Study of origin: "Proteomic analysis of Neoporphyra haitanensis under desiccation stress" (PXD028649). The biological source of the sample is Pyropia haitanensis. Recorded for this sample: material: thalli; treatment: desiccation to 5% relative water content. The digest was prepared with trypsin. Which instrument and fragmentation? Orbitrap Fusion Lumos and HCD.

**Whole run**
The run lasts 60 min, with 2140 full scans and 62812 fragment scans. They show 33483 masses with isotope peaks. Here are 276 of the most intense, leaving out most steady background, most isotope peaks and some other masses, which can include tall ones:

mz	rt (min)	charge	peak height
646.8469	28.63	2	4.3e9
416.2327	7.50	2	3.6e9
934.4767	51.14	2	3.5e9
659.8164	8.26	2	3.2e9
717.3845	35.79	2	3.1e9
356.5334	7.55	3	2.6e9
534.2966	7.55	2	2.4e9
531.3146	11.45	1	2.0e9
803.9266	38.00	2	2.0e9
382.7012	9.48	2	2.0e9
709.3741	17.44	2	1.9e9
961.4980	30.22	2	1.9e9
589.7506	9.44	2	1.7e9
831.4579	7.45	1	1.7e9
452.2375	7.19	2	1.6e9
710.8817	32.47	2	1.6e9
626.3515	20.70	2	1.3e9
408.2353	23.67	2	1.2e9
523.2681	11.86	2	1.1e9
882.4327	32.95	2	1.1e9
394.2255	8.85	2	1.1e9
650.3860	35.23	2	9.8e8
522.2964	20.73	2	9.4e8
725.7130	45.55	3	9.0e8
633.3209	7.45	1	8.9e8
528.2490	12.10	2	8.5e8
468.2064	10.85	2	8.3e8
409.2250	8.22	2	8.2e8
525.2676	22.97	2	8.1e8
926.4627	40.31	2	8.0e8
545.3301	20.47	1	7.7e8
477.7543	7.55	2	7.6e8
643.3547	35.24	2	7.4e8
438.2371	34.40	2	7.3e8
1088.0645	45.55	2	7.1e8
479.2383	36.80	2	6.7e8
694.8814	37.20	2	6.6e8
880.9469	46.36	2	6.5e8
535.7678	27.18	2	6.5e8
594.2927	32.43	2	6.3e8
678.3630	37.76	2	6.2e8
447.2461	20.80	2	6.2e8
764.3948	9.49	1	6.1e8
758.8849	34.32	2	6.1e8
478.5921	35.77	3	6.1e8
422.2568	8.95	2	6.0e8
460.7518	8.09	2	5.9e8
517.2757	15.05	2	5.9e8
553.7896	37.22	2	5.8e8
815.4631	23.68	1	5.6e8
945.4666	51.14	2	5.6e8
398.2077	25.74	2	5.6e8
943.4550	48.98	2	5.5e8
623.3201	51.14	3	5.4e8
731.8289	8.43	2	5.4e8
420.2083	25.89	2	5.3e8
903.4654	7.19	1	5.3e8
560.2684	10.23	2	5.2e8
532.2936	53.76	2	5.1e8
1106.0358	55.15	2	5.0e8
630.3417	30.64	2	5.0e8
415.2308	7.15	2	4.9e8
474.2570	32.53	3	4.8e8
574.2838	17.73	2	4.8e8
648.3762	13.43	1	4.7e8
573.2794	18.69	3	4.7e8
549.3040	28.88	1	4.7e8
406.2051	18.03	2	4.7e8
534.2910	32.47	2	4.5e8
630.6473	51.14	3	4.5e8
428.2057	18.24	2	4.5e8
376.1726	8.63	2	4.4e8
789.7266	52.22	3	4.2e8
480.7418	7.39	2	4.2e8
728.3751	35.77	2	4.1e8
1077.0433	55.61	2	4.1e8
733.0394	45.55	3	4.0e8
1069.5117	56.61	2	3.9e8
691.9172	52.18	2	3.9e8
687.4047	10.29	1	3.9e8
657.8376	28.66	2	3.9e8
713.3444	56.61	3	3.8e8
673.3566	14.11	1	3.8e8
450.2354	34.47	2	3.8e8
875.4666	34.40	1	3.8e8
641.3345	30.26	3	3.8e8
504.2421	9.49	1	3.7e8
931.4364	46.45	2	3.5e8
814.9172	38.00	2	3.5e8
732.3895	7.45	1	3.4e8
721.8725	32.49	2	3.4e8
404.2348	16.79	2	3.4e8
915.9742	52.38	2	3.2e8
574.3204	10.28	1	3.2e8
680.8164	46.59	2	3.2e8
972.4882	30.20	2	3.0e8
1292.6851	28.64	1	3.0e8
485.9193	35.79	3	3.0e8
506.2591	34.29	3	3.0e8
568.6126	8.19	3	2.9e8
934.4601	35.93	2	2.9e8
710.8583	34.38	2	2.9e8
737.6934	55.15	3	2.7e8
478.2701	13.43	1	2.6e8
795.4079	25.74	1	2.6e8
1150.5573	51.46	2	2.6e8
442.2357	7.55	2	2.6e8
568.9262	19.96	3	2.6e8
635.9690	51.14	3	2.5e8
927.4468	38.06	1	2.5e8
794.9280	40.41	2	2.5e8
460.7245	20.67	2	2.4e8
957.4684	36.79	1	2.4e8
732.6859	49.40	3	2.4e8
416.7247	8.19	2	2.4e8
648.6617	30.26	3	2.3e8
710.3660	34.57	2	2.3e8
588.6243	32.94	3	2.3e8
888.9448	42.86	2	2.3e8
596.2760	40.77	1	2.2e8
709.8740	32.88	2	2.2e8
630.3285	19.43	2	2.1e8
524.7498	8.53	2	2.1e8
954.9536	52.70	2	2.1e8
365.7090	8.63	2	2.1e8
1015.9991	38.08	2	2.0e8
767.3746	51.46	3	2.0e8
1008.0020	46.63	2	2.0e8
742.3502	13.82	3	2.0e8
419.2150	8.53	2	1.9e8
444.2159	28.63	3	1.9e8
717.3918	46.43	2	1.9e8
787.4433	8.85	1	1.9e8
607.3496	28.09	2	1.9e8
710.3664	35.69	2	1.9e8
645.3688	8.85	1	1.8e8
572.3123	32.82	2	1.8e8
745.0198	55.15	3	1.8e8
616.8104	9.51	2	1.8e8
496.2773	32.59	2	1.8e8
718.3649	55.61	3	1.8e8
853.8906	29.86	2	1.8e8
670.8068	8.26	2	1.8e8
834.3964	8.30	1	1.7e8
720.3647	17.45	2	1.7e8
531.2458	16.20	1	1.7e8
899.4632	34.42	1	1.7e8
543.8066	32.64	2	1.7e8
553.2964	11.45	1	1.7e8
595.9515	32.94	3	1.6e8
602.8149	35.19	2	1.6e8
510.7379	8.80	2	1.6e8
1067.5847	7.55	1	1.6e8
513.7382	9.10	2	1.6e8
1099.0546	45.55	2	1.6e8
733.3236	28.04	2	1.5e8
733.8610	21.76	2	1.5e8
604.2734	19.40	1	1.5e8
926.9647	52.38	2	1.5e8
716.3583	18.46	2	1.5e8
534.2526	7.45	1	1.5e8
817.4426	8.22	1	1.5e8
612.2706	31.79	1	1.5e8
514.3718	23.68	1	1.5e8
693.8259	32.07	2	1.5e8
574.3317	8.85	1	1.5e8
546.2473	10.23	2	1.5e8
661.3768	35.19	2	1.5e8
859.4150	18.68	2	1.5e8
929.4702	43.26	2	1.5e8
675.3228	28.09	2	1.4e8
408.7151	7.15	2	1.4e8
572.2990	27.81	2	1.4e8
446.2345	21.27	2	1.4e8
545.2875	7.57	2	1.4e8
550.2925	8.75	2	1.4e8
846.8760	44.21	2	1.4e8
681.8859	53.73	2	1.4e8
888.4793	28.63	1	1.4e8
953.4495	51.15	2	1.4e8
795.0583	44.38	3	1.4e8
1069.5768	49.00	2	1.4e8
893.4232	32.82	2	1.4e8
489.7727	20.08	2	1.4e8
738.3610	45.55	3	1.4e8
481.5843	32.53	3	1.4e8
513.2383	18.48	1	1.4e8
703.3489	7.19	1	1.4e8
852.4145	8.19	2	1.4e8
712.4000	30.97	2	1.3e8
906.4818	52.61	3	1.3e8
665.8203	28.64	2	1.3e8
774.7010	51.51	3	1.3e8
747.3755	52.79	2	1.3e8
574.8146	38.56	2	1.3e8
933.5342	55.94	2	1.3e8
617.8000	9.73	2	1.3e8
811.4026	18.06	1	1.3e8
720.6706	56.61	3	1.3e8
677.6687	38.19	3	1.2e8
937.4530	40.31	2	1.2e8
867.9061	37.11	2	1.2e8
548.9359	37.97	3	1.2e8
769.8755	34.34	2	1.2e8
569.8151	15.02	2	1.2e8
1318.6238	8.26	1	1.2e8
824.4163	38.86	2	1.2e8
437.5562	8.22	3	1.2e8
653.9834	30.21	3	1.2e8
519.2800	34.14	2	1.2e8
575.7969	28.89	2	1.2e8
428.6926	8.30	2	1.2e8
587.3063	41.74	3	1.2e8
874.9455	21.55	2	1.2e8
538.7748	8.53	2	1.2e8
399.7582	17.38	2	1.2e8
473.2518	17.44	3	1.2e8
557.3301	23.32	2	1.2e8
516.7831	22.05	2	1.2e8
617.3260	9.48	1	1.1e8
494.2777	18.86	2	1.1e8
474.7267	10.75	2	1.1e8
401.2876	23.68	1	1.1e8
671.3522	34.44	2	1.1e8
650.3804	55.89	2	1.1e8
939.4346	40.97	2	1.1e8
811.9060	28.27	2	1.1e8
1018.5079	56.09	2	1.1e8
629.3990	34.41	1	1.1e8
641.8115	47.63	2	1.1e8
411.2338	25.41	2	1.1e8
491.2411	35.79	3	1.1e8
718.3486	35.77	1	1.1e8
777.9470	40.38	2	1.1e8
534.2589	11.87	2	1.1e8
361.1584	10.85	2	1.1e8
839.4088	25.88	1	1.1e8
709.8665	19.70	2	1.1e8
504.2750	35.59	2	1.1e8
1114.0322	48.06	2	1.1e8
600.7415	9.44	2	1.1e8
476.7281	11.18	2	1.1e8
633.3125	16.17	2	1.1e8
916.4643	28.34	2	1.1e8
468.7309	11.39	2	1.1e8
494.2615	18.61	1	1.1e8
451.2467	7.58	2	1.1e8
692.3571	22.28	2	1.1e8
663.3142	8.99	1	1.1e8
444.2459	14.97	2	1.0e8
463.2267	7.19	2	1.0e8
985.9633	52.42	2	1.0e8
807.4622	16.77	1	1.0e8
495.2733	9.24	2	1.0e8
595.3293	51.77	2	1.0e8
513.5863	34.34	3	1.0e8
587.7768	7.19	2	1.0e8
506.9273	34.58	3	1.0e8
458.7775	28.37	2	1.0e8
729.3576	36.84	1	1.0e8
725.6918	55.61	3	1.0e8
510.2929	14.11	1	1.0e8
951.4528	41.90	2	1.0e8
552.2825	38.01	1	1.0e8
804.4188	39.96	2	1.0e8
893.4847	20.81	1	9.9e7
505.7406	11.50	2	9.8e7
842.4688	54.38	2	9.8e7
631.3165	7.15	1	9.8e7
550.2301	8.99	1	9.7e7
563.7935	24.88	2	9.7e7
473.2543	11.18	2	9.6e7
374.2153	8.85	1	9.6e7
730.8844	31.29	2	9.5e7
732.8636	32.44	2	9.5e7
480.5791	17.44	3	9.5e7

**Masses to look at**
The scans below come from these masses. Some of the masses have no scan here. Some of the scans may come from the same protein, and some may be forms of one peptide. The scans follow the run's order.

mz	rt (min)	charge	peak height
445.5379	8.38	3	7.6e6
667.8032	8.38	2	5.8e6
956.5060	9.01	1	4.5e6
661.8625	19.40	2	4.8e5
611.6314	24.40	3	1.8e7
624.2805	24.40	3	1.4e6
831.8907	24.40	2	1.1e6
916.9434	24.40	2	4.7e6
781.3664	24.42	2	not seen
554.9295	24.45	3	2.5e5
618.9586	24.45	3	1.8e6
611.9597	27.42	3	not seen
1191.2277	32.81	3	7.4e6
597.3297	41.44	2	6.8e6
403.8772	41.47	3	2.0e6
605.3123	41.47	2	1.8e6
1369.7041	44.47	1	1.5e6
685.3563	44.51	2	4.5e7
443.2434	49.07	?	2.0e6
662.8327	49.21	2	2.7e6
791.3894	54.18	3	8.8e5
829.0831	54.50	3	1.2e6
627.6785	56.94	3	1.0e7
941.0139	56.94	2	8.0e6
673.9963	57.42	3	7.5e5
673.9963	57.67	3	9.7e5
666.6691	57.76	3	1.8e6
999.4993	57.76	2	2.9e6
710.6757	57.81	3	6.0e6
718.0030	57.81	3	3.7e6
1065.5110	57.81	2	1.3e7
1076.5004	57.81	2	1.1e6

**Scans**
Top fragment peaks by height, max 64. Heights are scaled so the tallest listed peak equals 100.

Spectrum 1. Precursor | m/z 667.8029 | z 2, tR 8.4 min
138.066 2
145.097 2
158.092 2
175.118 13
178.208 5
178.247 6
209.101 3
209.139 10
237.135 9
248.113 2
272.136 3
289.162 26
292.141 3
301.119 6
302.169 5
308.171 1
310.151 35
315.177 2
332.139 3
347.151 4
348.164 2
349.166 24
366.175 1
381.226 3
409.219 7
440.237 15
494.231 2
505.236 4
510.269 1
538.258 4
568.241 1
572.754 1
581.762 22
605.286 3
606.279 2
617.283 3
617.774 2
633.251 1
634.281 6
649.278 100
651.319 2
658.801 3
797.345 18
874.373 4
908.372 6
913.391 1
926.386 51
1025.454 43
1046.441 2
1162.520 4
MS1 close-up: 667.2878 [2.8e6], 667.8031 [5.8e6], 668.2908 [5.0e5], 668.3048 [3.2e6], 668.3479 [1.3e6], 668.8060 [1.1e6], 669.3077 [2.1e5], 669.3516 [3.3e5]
Fragment annotation: y1 = 175.118, y2 = 289.162, y4 = 505.236, y5 = 634.281, y6 = 797.345, y7 = 926.386, y8 = 1025.454, y9 = 1162.520, y9 2+ = 581.762, y10 2+ = 617.283, b3 = 310.151, b4 = 409.219, b5 = 538.258, b9 = 1046.441, y1-NH3 = 158.092, y2-NH3 = 272.136, y7-H2O = 908.372, y9-H2O 2+ = 572.754, b3-H2O = 292.141, b8-H2O = 913.391, a2 = 145.097, a4 = 381.226, a5 = 510.269, precursor-H2O 2+ = 658.801, int AH = 209.101, int HV-CO = 209.139, int HV = 237.135, int AHV = 308.171, int HVE-H2O = 348.164, int HVE = 366.175
Top candidate: TAHVEYETDNR (99%)
Source protein: Elongation factor Tu, chloroplastic (tufA, Q1XDK1, Pyropia yezoensis)

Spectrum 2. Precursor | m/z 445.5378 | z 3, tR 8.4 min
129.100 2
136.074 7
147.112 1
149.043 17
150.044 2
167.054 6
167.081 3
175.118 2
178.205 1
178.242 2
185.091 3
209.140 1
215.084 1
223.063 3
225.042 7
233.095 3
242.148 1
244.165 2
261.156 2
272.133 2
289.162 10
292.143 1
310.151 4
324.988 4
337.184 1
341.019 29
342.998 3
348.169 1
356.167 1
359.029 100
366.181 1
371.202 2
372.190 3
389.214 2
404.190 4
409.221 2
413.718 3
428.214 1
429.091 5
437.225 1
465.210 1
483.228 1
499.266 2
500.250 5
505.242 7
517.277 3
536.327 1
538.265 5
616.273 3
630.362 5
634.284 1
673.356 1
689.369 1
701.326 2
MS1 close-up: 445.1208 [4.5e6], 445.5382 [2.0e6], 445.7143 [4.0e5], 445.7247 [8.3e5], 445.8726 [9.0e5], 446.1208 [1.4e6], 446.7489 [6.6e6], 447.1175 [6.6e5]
Same neutral mass as scan 1, in a different charge state and at about the same time. The peaks in common include that scan's b3, b4, b5, y1, y2, y4 and y5.
Fragment annotation: y1 = 175.118, y2 = 289.162, y3 = 404.190, y4 = 505.242, y5 = 634.284, b3 = 310.151, b4 = 409.221, b5 = 538.265, b6 = 701.326, y2-NH3 = 272.133, y5-H2O = 616.273, b3-H2O = 292.143, immonium Y = 136.074
Top candidate: TAHVEYETDNR (99%)
Source protein: Elongation factor Tu, chloroplastic (tufA, Q1XDK1, Pyropia yezoensis)

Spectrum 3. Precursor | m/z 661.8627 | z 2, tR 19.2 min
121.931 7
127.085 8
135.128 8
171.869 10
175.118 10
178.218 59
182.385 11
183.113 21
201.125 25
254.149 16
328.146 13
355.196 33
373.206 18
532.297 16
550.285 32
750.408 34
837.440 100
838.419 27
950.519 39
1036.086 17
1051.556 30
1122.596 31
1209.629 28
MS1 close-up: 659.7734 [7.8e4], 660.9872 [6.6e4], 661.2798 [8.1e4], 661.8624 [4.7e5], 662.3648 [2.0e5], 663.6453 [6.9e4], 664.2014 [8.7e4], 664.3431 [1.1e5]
Fragment annotation: y6 = 550.285, y8 = 750.408, y9 = 837.440, y10 = 950.519, y11 = 1051.556, y12 = 1122.596, y13 = 1209.629, b2 = 201.125, b4 = 373.206, b2-H2O = 183.113, b3-H2O = 254.149, b4-H2O = 355.196
Top candidate: ISATLSTVGSTSAK (99%)
Source protein: a variant or close relative of Elongation factor Tu, chloroplastic (tufA, Q1XDK1, Pyropia yezoensis)

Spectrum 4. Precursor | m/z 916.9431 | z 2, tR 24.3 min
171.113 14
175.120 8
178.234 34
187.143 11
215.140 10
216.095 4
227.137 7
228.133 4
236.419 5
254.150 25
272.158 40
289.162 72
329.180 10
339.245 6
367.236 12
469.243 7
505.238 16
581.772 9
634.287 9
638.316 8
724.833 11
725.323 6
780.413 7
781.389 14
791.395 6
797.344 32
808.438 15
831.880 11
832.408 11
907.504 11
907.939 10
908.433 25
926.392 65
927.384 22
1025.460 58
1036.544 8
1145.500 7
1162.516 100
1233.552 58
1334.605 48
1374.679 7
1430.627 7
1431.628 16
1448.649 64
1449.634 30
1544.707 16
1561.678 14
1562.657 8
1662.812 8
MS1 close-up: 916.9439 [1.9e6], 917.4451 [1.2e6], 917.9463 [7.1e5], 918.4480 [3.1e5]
Compared with scan 2, the neutral mass is about 498.28 Da heavier. Shared peaks include that scan's y1, y2, y4 and y5. Moved by the same mass: that scan's b3 to 808.438 (b8 here), b4 to 907.504 (b9 here), b5 to 1036.544 (b10 here).
Fragment annotation: y1 = 175.120, y2 = 289.162, y4 = 505.238, y5 = 634.287, y6 = 797.344, y7 = 926.392, y8 = 1025.460, y9 = 1162.516, y10 = 1233.552, y11 = 1334.605, y12 = 1448.649, y12 2+ = 724.833, y14 2+ = 831.880, b2 = 171.113, b3 = 272.158, b8 = 808.438, b9 = 907.504, b10 = 1036.544, b14 = 1544.707, y9-NH3 = 1145.500, y12-H2O = 1430.627, y12-NH3 = 1431.628, b3-H2O = 254.150, b4-H2O = 367.236, b8-NH3 = 791.395, precursor-H2O 2+ = 907.939, precursor-NH3 2+ = 908.433, int IT-CO = 187.143, int IT = 215.140, int IN = 228.133, int TIN = 329.180
Top candidate: GITINTAHVEYETDNR (99%)
Source protein: Elongation factor Tu, chloroplastic (tufA, Q1XDK1, Pyropia yezoensis)

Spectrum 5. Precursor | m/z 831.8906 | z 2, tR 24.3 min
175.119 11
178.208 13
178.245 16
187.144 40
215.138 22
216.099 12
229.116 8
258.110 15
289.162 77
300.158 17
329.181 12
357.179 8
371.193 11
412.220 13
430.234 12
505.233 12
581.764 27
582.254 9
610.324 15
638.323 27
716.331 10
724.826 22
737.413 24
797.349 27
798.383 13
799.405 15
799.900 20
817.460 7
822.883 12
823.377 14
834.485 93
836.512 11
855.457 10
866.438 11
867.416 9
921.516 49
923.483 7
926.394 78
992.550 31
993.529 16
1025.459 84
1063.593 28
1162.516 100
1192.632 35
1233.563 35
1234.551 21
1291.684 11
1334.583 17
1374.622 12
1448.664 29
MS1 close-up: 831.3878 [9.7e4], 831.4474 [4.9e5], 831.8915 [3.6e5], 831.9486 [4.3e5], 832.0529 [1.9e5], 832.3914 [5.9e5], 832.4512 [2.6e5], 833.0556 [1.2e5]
Against scan 4, the neutral mass is about 170.11 Da lighter. The two peak together, so the shorter may have broken off the longer in the ion source. Recurring here: scan 4's y6, y7, y8, y9, y10, y11, y12 and y12 2+. Shifted by that mass: scan 4's b8 to 638.323 (b6 here), b10 to 866.438 (b8 here), b14 to 1374.622 (b12 here).
Fragment annotation: y1 = 175.119, y2 = 289.162, y4 = 505.233, y6 = 797.349, y7 = 926.394, y8 = 1025.459, y9 = 1162.516, y9 2+ = 581.764, y10 = 1233.563, y11 = 1334.583, y12 = 1448.664, y12 2+ = 724.826, b2 = 215.138, b3 = 329.181, b4 = 430.234, b6 = 638.323, b8 = 866.438, b12 = 1374.622, b4-H2O = 412.220, a2 = 187.144, precursor-H2O 2+ = 822.883, precursor-NH3 2+ = 823.377, int NT = 216.099
Top candidate: TINTAHVEYETDNR (99%)
Source protein: Elongation factor Tu, chloroplastic (tufA, Q1XDK1, Pyropia yezoensis)

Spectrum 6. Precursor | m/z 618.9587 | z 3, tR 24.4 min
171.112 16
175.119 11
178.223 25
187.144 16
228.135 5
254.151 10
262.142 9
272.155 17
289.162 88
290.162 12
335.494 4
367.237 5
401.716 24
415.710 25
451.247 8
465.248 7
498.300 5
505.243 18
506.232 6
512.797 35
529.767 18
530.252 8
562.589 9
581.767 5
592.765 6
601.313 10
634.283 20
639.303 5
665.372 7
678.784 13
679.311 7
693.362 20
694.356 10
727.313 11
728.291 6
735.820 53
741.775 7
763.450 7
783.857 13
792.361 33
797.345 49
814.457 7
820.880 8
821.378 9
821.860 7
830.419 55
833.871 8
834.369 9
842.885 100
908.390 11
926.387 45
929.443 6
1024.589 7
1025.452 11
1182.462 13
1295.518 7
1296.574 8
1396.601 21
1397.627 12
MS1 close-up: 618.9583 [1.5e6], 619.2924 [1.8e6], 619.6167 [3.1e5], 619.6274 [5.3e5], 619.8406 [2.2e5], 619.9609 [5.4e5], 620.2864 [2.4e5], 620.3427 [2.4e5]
Fragment annotation: none made
Top candidate: unknown

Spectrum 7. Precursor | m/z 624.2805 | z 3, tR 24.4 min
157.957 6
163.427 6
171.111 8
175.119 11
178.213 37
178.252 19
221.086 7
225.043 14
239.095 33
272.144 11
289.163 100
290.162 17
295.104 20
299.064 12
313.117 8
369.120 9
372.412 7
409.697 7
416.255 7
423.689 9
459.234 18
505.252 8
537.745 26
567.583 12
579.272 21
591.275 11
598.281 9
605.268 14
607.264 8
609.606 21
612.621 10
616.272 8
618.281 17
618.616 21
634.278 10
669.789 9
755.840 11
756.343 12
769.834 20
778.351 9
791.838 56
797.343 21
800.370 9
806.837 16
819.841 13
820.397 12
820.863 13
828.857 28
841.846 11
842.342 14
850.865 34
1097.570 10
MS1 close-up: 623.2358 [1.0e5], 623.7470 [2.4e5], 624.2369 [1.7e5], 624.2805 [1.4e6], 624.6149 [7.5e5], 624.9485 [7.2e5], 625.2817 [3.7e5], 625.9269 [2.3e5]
Fragment annotation: y1 = 175.119, y2 = 289.163, y5 = 634.278, y6 = 797.343, y14 2+ = 850.865, y15 3+ = 605.268, b2 = 171.111, b10 2+ = 537.745, b14 2+ = 791.838, y5-H2O = 616.272, y14-H2O 2+ = 841.846, y14-NH3 2+ = 842.342, precursor-H2O 3+ = 618.281, precursor-H2O 3+ iso1 = 618.616
Top candidate: GITINTAHVEYETDNR and a calcium ion in place of two protons (+37.947 Da), position not fixed by the fragments (40%); else something unlisted (60%)
Source protein: Elongation factor Tu, chloroplastic (tufA, Q1XDK1, Pyropia yezoensis), if the peptide is right

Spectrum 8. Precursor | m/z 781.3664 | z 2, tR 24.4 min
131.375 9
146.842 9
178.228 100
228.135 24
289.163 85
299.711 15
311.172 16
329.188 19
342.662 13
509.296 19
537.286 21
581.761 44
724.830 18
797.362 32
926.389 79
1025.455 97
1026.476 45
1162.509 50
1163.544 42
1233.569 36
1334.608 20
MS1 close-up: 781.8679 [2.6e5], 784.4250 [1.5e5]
Relative to scan 5, the neutral mass is about 101.05 Da lighter. The peaks in common include scan 5's y2, y7, y8, y9, y9 2+, y10, y11 and y12 2+. Shifted by that mass: scan 5's b3 to 228.135 (b2 here), b4 to 329.188 (b3 here), b6 to 537.286 (b5 here).
Fragment annotation: y2 = 289.163, y7 = 926.389, y8 = 1025.455, y9 = 1162.509, y9 2+ = 581.761, y10 = 1233.569, y11 = 1334.608, y12 2+ = 724.830, b2 = 228.135, b3 = 329.188, b5 = 537.286, b3-H2O = 311.172
Top candidate: INTAHVEYETDNR (99%)
Source protein: Elongation factor Tu, chloroplastic (tufA, Q1XDK1, Pyropia yezoensis)

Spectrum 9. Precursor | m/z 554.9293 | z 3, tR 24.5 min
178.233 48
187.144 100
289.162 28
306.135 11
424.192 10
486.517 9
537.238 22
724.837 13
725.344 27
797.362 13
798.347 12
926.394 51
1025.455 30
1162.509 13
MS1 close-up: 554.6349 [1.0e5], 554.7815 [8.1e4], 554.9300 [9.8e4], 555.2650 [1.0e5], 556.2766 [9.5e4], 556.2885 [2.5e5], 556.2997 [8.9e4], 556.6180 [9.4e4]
The same neutral mass as scan 5, at another charge and at about the same time. Recurring here: scan 5's y2, y7, y8, y9 and y12 2+.
Fragment annotation: y2 = 289.162, y7 = 926.394, y8 = 1025.455, y9 = 1162.509, y12 2+ = 724.837, a2 = 187.144, int NTAH = 424.192
Top candidate: TINTAHVEYETDNR (90%)
Source protein: Elongation factor Tu, chloroplastic (tufA, Q1XDK1, Pyropia yezoensis)

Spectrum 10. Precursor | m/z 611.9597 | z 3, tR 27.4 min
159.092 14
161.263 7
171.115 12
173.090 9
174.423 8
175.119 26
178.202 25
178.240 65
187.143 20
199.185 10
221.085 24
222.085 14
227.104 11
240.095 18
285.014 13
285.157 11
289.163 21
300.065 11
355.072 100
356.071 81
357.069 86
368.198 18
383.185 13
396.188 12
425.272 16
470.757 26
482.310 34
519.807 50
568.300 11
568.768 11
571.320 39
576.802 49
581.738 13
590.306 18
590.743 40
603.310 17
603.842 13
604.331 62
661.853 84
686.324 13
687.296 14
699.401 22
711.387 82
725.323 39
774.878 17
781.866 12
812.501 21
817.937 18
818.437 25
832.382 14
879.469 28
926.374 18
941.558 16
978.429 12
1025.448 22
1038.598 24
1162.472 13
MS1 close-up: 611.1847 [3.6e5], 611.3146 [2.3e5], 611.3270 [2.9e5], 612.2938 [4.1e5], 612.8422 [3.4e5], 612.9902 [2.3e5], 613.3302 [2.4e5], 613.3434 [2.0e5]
Compared with scan 4, this peptide measures about 0.99 Da heavier. The peaks in common include scan 4's b2, y1, y2, y7 and y8. Moved by the same mass, divided by the ion's charge: that scan's y12 2+ to 725.323, y14 2+ to 832.382.
Fragment annotation: y1 = 175.119, y2 = 289.163, y7 = 926.374, y8 = 1025.448, y12 2+ = 725.323, y13 2+ = 781.866, y14 2+ = 832.382, b2 = 171.115
Top candidate: GITIN[Deamidated]TAHVEYETDNR (70%); else something unlisted (30%)
Source protein: Elongation factor Tu, chloroplastic (tufA, Q1XDK1, Pyropia yezoensis), if the peptide is right

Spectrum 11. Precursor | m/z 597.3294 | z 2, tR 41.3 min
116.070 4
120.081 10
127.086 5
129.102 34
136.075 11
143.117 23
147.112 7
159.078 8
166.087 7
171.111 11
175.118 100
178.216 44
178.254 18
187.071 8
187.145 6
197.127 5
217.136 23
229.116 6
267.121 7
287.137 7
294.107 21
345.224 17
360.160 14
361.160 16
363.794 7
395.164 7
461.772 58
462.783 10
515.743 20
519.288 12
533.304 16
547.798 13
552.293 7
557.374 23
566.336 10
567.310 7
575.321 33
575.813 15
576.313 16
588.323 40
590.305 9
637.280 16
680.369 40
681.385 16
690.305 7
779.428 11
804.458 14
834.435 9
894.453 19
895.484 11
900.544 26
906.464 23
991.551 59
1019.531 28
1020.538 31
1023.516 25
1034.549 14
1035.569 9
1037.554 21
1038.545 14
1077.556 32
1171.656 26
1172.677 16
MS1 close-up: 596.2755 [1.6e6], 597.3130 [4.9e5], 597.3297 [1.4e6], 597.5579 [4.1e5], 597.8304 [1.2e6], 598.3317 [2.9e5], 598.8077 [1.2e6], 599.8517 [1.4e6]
Fragment annotation: y1 = 175.118, y3 = 345.224, y5 = 557.374, y8 = 900.544, y9 = 1037.554, y9 2+ = 519.288, y10 2+ = 547.798, b3 = 294.107, b6 = 637.280, b9 = 906.464, b10 = 1019.531, y9-NH3 = 1020.538, y10-NH3 = 1077.556, a2 = 129.102, precursor-H2O 2+ = 588.323
Top candidate: VGDTIEIVGLR, carrying a sodium ion in place of a proton (+21.982 Da) at an undetermined site (90%)
Source protein: Elongation factor Tu, chloroplastic (tufA, Q1XDK1, Pyropia yezoensis)

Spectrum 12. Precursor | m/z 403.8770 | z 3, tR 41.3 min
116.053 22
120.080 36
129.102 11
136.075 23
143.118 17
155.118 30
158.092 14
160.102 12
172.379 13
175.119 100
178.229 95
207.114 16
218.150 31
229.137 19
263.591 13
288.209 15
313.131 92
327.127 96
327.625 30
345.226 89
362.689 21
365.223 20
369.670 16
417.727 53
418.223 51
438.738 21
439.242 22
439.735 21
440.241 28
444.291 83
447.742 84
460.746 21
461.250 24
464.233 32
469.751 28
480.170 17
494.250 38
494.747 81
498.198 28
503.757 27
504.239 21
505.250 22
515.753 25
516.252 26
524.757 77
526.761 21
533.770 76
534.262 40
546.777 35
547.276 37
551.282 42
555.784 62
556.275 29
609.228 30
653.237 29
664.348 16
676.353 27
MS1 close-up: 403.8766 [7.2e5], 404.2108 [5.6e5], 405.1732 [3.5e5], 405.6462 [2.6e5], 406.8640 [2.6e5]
Relative to scan 11, this peptide measures about 15.96 Da heavier. The peaks in common include scan 11's y1 and y3. Moved by the same mass, divided by the ion's charge: that scan's b6 to 653.237, y10 2+ to 555.784.
Fragment annotation: y1 = 175.119, y2 = 288.209, y3 = 345.226, y4 = 444.291, y6 2+ = 362.689, y8 2+ = 469.751, y10 2+ = 555.784, b6 = 653.237, y1-NH3 = 158.092, y8-H2O 2+ = 460.746, y10-H2O 2+ = 546.777, a2 = 129.102, y8-H2O 2+ iso1 = 461.250, y10-H2O 2+ iso1 = 547.276
Top candidate: VGDTIEIVGLR, carrying a calcium ion in place of two protons (+37.947 Da) at an undetermined site (90%)
Source protein: Elongation factor Tu, chloroplastic (tufA, Q1XDK1, Pyropia yezoensis)

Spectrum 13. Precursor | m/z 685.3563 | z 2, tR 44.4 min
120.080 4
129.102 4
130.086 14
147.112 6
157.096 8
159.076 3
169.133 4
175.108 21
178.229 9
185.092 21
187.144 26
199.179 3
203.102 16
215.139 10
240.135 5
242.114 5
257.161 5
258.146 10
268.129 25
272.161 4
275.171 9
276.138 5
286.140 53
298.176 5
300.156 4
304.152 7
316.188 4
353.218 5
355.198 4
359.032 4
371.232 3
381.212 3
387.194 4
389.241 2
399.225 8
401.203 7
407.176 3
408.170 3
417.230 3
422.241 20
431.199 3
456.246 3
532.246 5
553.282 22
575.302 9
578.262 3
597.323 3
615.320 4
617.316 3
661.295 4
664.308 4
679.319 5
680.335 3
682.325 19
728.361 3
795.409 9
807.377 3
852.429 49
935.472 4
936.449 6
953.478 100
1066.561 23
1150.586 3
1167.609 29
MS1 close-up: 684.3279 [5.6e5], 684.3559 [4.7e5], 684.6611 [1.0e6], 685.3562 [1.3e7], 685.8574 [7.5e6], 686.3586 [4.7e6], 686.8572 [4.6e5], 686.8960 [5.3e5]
Fragment annotation: y1 = 147.112, y2 = 275.171, y3 = 422.241, y4 = 553.282, y5 = 682.325, y6 = 795.409, y7 = 852.429, y8 = 953.478, y9 = 1066.561, y10 = 1167.609, b2 = 203.102, b3 = 304.152, b4 = 417.230, b6 = 575.302, y1-H2O = 129.102, y1-NH3 = 130.086, y2-H2O = 257.161, y2-NH3 = 258.146, y5-H2O = 664.308, y8-H2O = 935.472, y8-NH3 = 936.449, y10-NH3 = 1150.586, b2-H2O = 185.092, b3-H2O = 286.140, b4-H2O = 399.225, a2 = 175.108, a4 = 389.241, int TG = 159.076, int TI-CO = 187.144, int TI = 215.139, int ITG = 272.161, int TTI-H2O = 298.176, int GLE = 300.156, int TTI = 316.188, int TGLE = 401.203, int MFQ = 407.176, int GLEM = 431.199, immonium F = 120.080
Top candidate: TTTITGLEMFQK (99%)
Source protein: Elongation factor Tu, chloroplastic (tufA, Q1XDK1, Pyropia yezoensis)

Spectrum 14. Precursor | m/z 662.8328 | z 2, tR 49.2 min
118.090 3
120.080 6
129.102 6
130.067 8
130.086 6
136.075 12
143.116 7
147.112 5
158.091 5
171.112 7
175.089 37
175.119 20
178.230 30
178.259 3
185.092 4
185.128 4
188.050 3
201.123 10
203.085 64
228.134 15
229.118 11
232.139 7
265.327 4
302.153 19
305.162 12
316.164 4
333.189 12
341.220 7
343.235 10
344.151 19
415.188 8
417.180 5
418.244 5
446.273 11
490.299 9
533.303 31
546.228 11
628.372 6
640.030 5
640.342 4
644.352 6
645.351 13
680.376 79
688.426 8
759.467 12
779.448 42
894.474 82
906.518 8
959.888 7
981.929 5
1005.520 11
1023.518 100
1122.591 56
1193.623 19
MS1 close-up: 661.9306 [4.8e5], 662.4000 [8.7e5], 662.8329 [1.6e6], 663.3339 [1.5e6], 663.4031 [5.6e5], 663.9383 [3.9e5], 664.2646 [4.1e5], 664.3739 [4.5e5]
Fragment annotation: y1 = 175.119, y2 = 232.139, y3 = 333.189, y4 = 446.273, y5 = 533.303, y6 = 680.376, y7 = 779.448, y8 = 894.474, y9 = 1023.518, y10 = 1122.591, y11 = 1193.623, b2 = 203.085, b3 = 302.153, b5 = 546.228, y1-NH3 = 158.091, y3-NH3 = 316.164, y9-H2O = 1005.520, a2 = 175.089, int AV = 171.112, int SI = 201.123, int VE = 229.118, immonium F = 120.080
Top candidate: MAVEDVFSITGR (99%)
Source protein: Elongation factor Tu, chloroplastic (tufA, Q1XDK1, Pyropia yezoensis)

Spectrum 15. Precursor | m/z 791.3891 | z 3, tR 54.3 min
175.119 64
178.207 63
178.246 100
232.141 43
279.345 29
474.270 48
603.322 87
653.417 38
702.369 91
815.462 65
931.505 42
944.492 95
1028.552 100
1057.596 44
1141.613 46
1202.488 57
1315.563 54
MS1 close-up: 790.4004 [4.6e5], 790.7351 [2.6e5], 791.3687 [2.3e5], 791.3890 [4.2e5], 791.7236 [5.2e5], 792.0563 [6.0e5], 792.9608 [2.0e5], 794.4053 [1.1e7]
Fragment annotation: y1 = 175.119, y2 = 232.141, y4 = 474.270, y6 = 702.369, y7 = 815.462, y8 = 944.492, y9 = 1057.596, b10 = 1202.488, b11 = 1315.563
Top candidate: NKEDQVDDEELLELVELEGR (90%)
Source protein: Elongation factor Tu, chloroplastic (tufA, Q1XDK1, Pyropia yezoensis)

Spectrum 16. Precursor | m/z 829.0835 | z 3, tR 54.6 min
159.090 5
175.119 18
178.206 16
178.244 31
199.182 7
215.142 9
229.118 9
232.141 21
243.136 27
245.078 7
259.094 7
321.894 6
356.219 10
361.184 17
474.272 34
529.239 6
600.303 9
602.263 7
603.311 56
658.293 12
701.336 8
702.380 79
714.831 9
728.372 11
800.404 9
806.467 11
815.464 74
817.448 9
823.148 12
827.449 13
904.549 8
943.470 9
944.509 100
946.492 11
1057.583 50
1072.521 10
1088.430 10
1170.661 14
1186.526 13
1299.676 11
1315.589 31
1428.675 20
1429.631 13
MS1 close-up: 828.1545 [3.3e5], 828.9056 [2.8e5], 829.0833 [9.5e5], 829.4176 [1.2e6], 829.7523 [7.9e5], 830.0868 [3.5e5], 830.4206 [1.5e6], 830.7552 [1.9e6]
Against scan 15, this peptide measures about 113.08 Da heavier. Shared peaks include scan 15's y1, y2, y4, y6, y7, y8 and y9. Shifted by that mass: that scan's b10 to 1315.589 (b11 here), b11 to 1428.675 (b12 here).
Fragment annotation: y1 = 175.119, y2 = 232.141, y3 = 361.184, y4 = 474.272, y5 = 603.311, y6 = 702.380, y7 = 815.464, y8 = 944.509, y9 = 1057.583, y10 = 1170.661, y16 2+ = 943.470, b4 2+ = 243.136, b5 = 600.303, b6 = 728.372, b9 2+ = 529.239, b10 = 1186.526, b11 = 1315.589, b11 2+ = 658.293, b12 = 1428.675, b12 2+ = 714.831, int VE = 229.118, int ED = 245.078, int EE = 259.094, int ELL = 356.219
Top candidate: LNKEDQVDDEELLELVELEGR (99%)
Source protein: Elongation factor Tu, chloroplastic (tufA, Q1XDK1, Pyropia yezoensis)

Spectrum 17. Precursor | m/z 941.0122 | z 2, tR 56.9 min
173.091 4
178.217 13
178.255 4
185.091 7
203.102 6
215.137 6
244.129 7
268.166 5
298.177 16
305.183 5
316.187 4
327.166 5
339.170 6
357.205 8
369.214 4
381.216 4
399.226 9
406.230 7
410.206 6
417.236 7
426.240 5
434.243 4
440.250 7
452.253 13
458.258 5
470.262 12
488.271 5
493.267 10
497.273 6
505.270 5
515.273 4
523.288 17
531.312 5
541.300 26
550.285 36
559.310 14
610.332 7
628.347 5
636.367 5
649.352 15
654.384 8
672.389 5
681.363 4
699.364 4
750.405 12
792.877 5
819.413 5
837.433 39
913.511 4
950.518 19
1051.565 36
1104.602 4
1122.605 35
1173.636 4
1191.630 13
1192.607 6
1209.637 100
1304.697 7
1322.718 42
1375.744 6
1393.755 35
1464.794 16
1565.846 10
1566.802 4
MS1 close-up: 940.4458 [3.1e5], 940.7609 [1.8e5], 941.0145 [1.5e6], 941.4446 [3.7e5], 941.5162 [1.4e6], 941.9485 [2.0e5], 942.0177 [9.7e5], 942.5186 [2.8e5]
Compared with scan 3, this peptide measures about 558.30 Da heavier. Recurring here: scan 3's y6, y8, y9, y10, y11, y12 and y13.
Fragment annotation: y3 = 305.183, y4 = 406.230, y5 = 493.267, y6 = 550.285, y7 = 649.352, y8 = 750.405, y9 = 837.433, y10 = 950.518, y11 = 1051.565, y12 = 1122.605, y13 = 1209.637, y14 = 1322.718, y15 = 1393.755, y16 = 1464.794, y17 = 1565.846, b2 = 203.102, b3 = 316.187, b4 = 417.236, b5 = 488.271, b6 = 559.310, b7 = 672.389, y9-H2O = 819.413, y12-H2O = 1104.602, y13-H2O = 1191.630, y13-NH3 = 1192.607, y14-H2O = 1304.697, y15-H2O = 1375.744, b2-H2O = 185.091, b3-H2O = 298.177, b4-H2O = 399.226, b5-H2O = 470.262, b6-H2O = 541.300, b7-H2O = 654.384, b10-H2O = 913.511, a6 = 531.312, int TA = 173.091, int TAA = 244.129
Top candidate: TTLTAAISATLSTVGSTSAK (99%)
Source protein: a variant or close relative of Elongation factor Tu, chloroplastic (tufA, Q1XDK1, Pyropia yezoensis)

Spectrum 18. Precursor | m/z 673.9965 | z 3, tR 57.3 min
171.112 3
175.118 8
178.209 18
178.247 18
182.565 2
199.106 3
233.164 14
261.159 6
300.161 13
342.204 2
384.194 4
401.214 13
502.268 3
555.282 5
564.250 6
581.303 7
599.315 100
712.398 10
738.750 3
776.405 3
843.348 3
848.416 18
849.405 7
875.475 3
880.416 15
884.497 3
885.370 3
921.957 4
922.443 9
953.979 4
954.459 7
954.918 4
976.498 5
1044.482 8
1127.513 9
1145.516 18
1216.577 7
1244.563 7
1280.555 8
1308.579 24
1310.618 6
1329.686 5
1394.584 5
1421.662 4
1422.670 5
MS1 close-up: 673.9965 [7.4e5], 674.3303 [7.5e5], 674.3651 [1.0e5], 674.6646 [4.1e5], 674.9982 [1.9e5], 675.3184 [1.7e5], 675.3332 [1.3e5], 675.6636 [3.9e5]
Fragment annotation: y1 = 175.118, y3 = 401.214, y4 = 502.268, y5 = 599.315, y5 2+ = 300.161, y6 = 712.398, y7 = 875.475, y8 = 976.498, y15 2+ = 880.416, b2 = 261.159, b9 = 1044.482, b10 = 1145.516, b11 = 1308.579, b12 = 1421.662, y3-NH3 = 384.194, y5-H2O = 581.303, y15-CH4SO 2+ = 848.416, b10-H2O = 1127.513, a2 = 233.164, int AV = 171.112, int PT = 199.106, b12 iso1 = 1422.670
Top candidate: IFSLM[Oxidation]EAVDTYIPTPER, carrying a sodium ion in place of a proton (+21.982 Da) at an undetermined site (90%)
Source protein: Elongation factor Tu, chloroplastic (tufA, Q1XDK1, Pyropia yezoensis)

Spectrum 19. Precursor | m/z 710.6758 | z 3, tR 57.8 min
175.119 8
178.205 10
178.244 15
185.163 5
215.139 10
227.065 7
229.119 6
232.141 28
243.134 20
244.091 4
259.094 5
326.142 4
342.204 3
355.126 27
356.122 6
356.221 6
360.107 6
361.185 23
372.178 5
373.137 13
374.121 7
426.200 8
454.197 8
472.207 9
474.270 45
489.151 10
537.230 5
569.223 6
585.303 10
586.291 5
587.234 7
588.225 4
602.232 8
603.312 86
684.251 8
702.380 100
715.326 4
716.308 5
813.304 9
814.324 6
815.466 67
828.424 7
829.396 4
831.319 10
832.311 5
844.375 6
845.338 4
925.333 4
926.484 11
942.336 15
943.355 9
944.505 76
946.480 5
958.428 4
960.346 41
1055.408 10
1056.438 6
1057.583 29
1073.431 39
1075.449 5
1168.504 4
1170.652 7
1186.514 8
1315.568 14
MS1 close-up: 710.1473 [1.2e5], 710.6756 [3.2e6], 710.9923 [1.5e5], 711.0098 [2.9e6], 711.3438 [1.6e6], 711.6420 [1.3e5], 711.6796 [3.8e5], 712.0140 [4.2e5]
Relative to scan 15, the neutral mass is about 242.14 Da lighter. Recurring here: that scan's y1, y2, y4, y6, y7, y8 and y9. Moved by the same mass: that scan's b10 to 960.346 (b8 here), b11 to 1073.431 (b9 here).
Fragment annotation: y1 = 175.119, y2 = 232.141, y3 = 361.185, y4 = 474.270, y5 = 603.312, y6 = 702.380, y7 = 815.466, y8 = 944.505, y9 = 1057.583, b3 = 373.137, b4 = 472.207, b5 = 587.234, b8 = 960.346, b9 = 1073.431, b10 = 1186.514, b11 = 1315.568, y5-H2O = 585.303, y5-NH3 = 586.291, b2-H2O = 227.065, b3-H2O = 355.126, b4-H2O = 454.197, b5-H2O = 569.223, b6-H2O = 684.251, b7-H2O = 813.304, b8-H2O = 942.336, b9-H2O = 1055.408, b10-H2O = 1168.504, int EL-CO = 215.139, int VE = 229.119, int EL = 243.134, int EE = 259.094, int ELV = 342.204, int ELL = 356.221, int DDE = 360.107, int EEL = 372.178, int DEE = 374.121, int DDEE = 489.151
Top candidate: EDQVDDEELLELVELEGR (99%)
Source protein: Elongation factor Tu, chloroplastic (tufA, Q1XDK1, Pyropia yezoensis)

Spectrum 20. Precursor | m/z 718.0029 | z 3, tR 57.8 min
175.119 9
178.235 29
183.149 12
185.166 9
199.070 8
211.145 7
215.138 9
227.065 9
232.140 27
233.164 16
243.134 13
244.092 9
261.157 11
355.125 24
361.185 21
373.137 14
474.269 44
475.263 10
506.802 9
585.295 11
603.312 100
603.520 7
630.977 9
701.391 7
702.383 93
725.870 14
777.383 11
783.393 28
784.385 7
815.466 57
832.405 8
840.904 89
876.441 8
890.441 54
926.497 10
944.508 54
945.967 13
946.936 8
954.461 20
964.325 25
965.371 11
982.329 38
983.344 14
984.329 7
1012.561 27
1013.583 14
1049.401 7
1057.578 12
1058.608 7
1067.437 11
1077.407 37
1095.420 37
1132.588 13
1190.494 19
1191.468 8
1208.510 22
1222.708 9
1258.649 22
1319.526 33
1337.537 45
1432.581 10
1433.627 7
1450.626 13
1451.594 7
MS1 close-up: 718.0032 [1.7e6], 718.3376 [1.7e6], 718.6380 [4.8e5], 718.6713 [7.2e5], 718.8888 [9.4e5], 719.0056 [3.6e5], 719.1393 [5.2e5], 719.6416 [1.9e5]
Against scan 19, this peptide measures about 21.98 Da heavier. Recurring here: scan 19's y2, y3, y4, y5, y6, y7, y8 and y9. Shifted by that mass: scan 19's b8 to 982.329, b9 to 1095.420, b10 to 1208.510, b11 to 1337.537.
Fragment annotation: y1 = 175.119, y2 = 232.140, y3 = 361.185, y4 = 474.269, y5 = 603.312, y6 = 702.383, y7 = 815.466, y8 = 944.508, y9 = 1057.578, y12 2+ = 725.870, y13 2+ = 783.393, y14 2+ = 840.904, y15 2+ = 890.441, y16 2+ = 954.461, b3 = 373.137, b8 = 982.329, b9 = 1095.420, b10 = 1208.510, b11 = 1337.537, b12 = 1450.626, y5-H2O = 585.295, y8-H2O = 926.497, y16-NH3 2+ = 945.967, b2-H2O = 227.065, b3-H2O = 355.125, b8-H2O = 964.325, b9-H2O = 1077.407, b10-H2O = 1190.494, b10-NH3 = 1191.468, b11-H2O = 1319.526, int EL-CO = 215.138, int EL = 243.134, int DQ = 244.092
Top candidate: EDQVDDEELLELVELEGR with a sodium ion in place of a proton (+21.982 Da); the site is not settled (90%)
Source protein: Elongation factor Tu, chloroplastic (tufA, Q1XDK1, Pyropia yezoensis)

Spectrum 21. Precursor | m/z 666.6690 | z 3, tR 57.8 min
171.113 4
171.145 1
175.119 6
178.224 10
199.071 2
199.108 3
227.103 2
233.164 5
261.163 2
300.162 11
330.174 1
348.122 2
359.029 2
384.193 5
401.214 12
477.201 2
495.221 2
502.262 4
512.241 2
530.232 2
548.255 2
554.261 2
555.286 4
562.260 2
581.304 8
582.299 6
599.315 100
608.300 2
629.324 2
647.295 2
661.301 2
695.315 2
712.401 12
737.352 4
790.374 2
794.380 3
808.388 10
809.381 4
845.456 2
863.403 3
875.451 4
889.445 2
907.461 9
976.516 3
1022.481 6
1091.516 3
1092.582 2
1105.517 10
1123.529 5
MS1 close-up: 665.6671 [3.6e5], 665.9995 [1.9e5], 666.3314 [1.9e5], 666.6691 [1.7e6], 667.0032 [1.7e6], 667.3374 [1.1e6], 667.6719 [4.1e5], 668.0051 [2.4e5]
Against scan 18, the neutral mass is about 21.98 Da lighter. Shared peaks include that scan's b2, y1, y3, y4, y5, y5 2+, y6 and y8. Shifted by that mass: that scan's b9 to 1022.481, b10 to 1123.529.
Fragment annotation: y1 = 175.119, y3 = 401.214, y4 = 502.262, y5 = 599.315, y5 2+ = 300.162, y6 = 712.401, y7 = 875.451, y8 = 976.516, y9 = 1091.516, b2 = 261.163, b5 = 608.300, b6 = 737.352, b7 = 808.388, b8 = 907.461, b9 = 1022.481, b10 = 1123.529, y3-NH3 = 384.193, y5-H2O = 581.304, y5-NH3 = 582.299, b7-H2O = 790.374, b8-H2O = 889.445, b10-H2O = 1105.517, a2 = 233.164, int AV = 171.113, int PT = 199.108, int PE = 227.103, int M[Oxidation]EA = 348.122, int SLM[Oxidation]E = 477.201
Top candidate: IFSLM[Oxidation]EAVDTYIPTPER (99%)
Source protein: Elongation factor Tu, chloroplastic (tufA, Q1XDK1, Pyropia yezoensis)

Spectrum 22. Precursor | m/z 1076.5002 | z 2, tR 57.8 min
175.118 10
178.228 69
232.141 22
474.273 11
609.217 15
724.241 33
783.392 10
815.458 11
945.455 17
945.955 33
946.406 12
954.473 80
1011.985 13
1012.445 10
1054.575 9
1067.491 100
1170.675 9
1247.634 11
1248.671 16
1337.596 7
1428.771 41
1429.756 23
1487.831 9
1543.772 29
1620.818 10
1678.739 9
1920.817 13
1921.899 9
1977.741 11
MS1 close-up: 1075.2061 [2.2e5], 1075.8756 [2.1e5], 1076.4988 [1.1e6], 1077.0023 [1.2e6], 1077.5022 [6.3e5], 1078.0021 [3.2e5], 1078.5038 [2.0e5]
Fragment annotation: none made
Top candidate: unassigned

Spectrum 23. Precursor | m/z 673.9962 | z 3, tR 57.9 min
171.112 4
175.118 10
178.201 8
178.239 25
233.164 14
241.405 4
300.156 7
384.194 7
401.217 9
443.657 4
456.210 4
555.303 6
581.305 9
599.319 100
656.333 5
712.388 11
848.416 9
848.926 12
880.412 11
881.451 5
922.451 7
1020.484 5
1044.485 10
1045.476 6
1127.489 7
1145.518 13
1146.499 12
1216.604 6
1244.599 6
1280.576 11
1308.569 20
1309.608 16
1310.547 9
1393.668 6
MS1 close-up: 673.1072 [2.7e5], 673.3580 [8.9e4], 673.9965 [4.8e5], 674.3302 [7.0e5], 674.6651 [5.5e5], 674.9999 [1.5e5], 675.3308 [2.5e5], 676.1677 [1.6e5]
Fragment annotation: y1 = 175.118, y3 = 401.217, y5 = 599.319, y5 2+ = 300.156, y6 = 712.388, y15 2+ = 880.412, b9 = 1044.485, b10 = 1145.518, b11 = 1308.569, y3-NH3 = 384.194, y5-H2O = 581.305, y11-NH3 = 1244.599, y15-CH4SO 2+ = 848.416, b10-H2O = 1127.489, a2 = 233.164, a11 = 1280.576, int AV = 171.112
Top candidate: IFSLM[Oxidation]EAVDTYIPTPER with a sodium ion in place of a proton (+21.982 Da); the site is not settled (40%); else something unlisted (60%)
Source protein: Elongation factor Tu, chloroplastic (tufA, Q1XDK1, Pyropia yezoensis), if the peptide is right

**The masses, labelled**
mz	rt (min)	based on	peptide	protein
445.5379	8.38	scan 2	TAHVEYETDNR	tufA
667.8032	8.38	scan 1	TAHVEYETDNR	tufA
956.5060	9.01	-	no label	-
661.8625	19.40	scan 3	ISATLSTVGSTSAK	a variant or close relative of tufA
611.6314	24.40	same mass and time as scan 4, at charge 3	GITINTAHVEYETDNR	tufA
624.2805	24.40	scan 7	GITINTAHVEYETDNR plus a calcium ion in place of two protons (+37.947 Da), site not determined (only a guess)	tufA, if the peptide is right
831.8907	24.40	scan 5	TINTAHVEYETDNR	tufA
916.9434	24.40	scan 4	GITINTAHVEYETDNR	tufA
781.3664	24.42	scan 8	INTAHVEYETDNR	tufA
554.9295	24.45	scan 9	TINTAHVEYETDNR	tufA
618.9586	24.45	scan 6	no label	-
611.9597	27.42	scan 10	GITIN[Deamidated]TAHVEYETDNR (uncertain)	tufA, if the peptide is right
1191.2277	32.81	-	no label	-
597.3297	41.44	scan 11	VGDTIEIVGLR plus a sodium ion in place of a proton (+21.982 Da), site not determined	tufA
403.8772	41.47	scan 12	VGDTIEIVGLR with a calcium ion in place of two protons (+37.947 Da) (unlocalised)	tufA
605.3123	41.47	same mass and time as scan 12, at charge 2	VGDTIEIVGLR with a calcium ion in place of two protons (+37.947 Da); the site is not settled	tufA
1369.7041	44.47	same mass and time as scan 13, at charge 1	TTTITGLEMFQK	tufA
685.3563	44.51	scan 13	TTTITGLEMFQK	tufA
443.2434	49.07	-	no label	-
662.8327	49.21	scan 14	MAVEDVFSITGR	tufA
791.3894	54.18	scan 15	NKEDQVDDEELLELVELEGR	tufA
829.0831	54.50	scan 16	LNKEDQVDDEELLELVELEGR	tufA
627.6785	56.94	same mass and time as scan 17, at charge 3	TTLTAAISATLSTVGSTSAK	a variant or close relative of tufA
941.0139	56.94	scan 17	TTLTAAISATLSTVGSTSAK	a variant or close relative of tufA
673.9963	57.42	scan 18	IFSLM[Oxidation]EAVDTYIPTPER plus a sodium ion in place of a proton (+21.982 Da), site not determined	tufA
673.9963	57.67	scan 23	IFSLM[Oxidation]EAVDTYIPTPER, carrying a sodium ion in place of a proton (+21.982 Da) at an undetermined site (only a guess)	tufA, if the peptide is right
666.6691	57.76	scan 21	IFSLM[Oxidation]EAVDTYIPTPER	tufA
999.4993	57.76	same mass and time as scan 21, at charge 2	IFSLM[Oxidation]EAVDTYIPTPER	tufA
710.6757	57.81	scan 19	EDQVDDEELLELVELEGR	tufA
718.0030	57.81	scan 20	EDQVDDEELLELVELEGR + a sodium ion in place of a proton (+21.982 Da) (site open)	tufA
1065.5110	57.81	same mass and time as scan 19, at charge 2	EDQVDDEELLELVELEGR	tufA
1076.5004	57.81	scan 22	no label	-

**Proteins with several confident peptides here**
- Scans 1, 2, 3, 4, 5, 8, 9, 11, 12, 13, 14, 15, 16, 17, 18, 19, 20 and 21: 13 peptides of Elongation factor Tu, chloroplastic (tufA, Q1XDK1, Pyropia yezoensis) or of its close relatives. Scans 7, 10 and 23 may belong here too.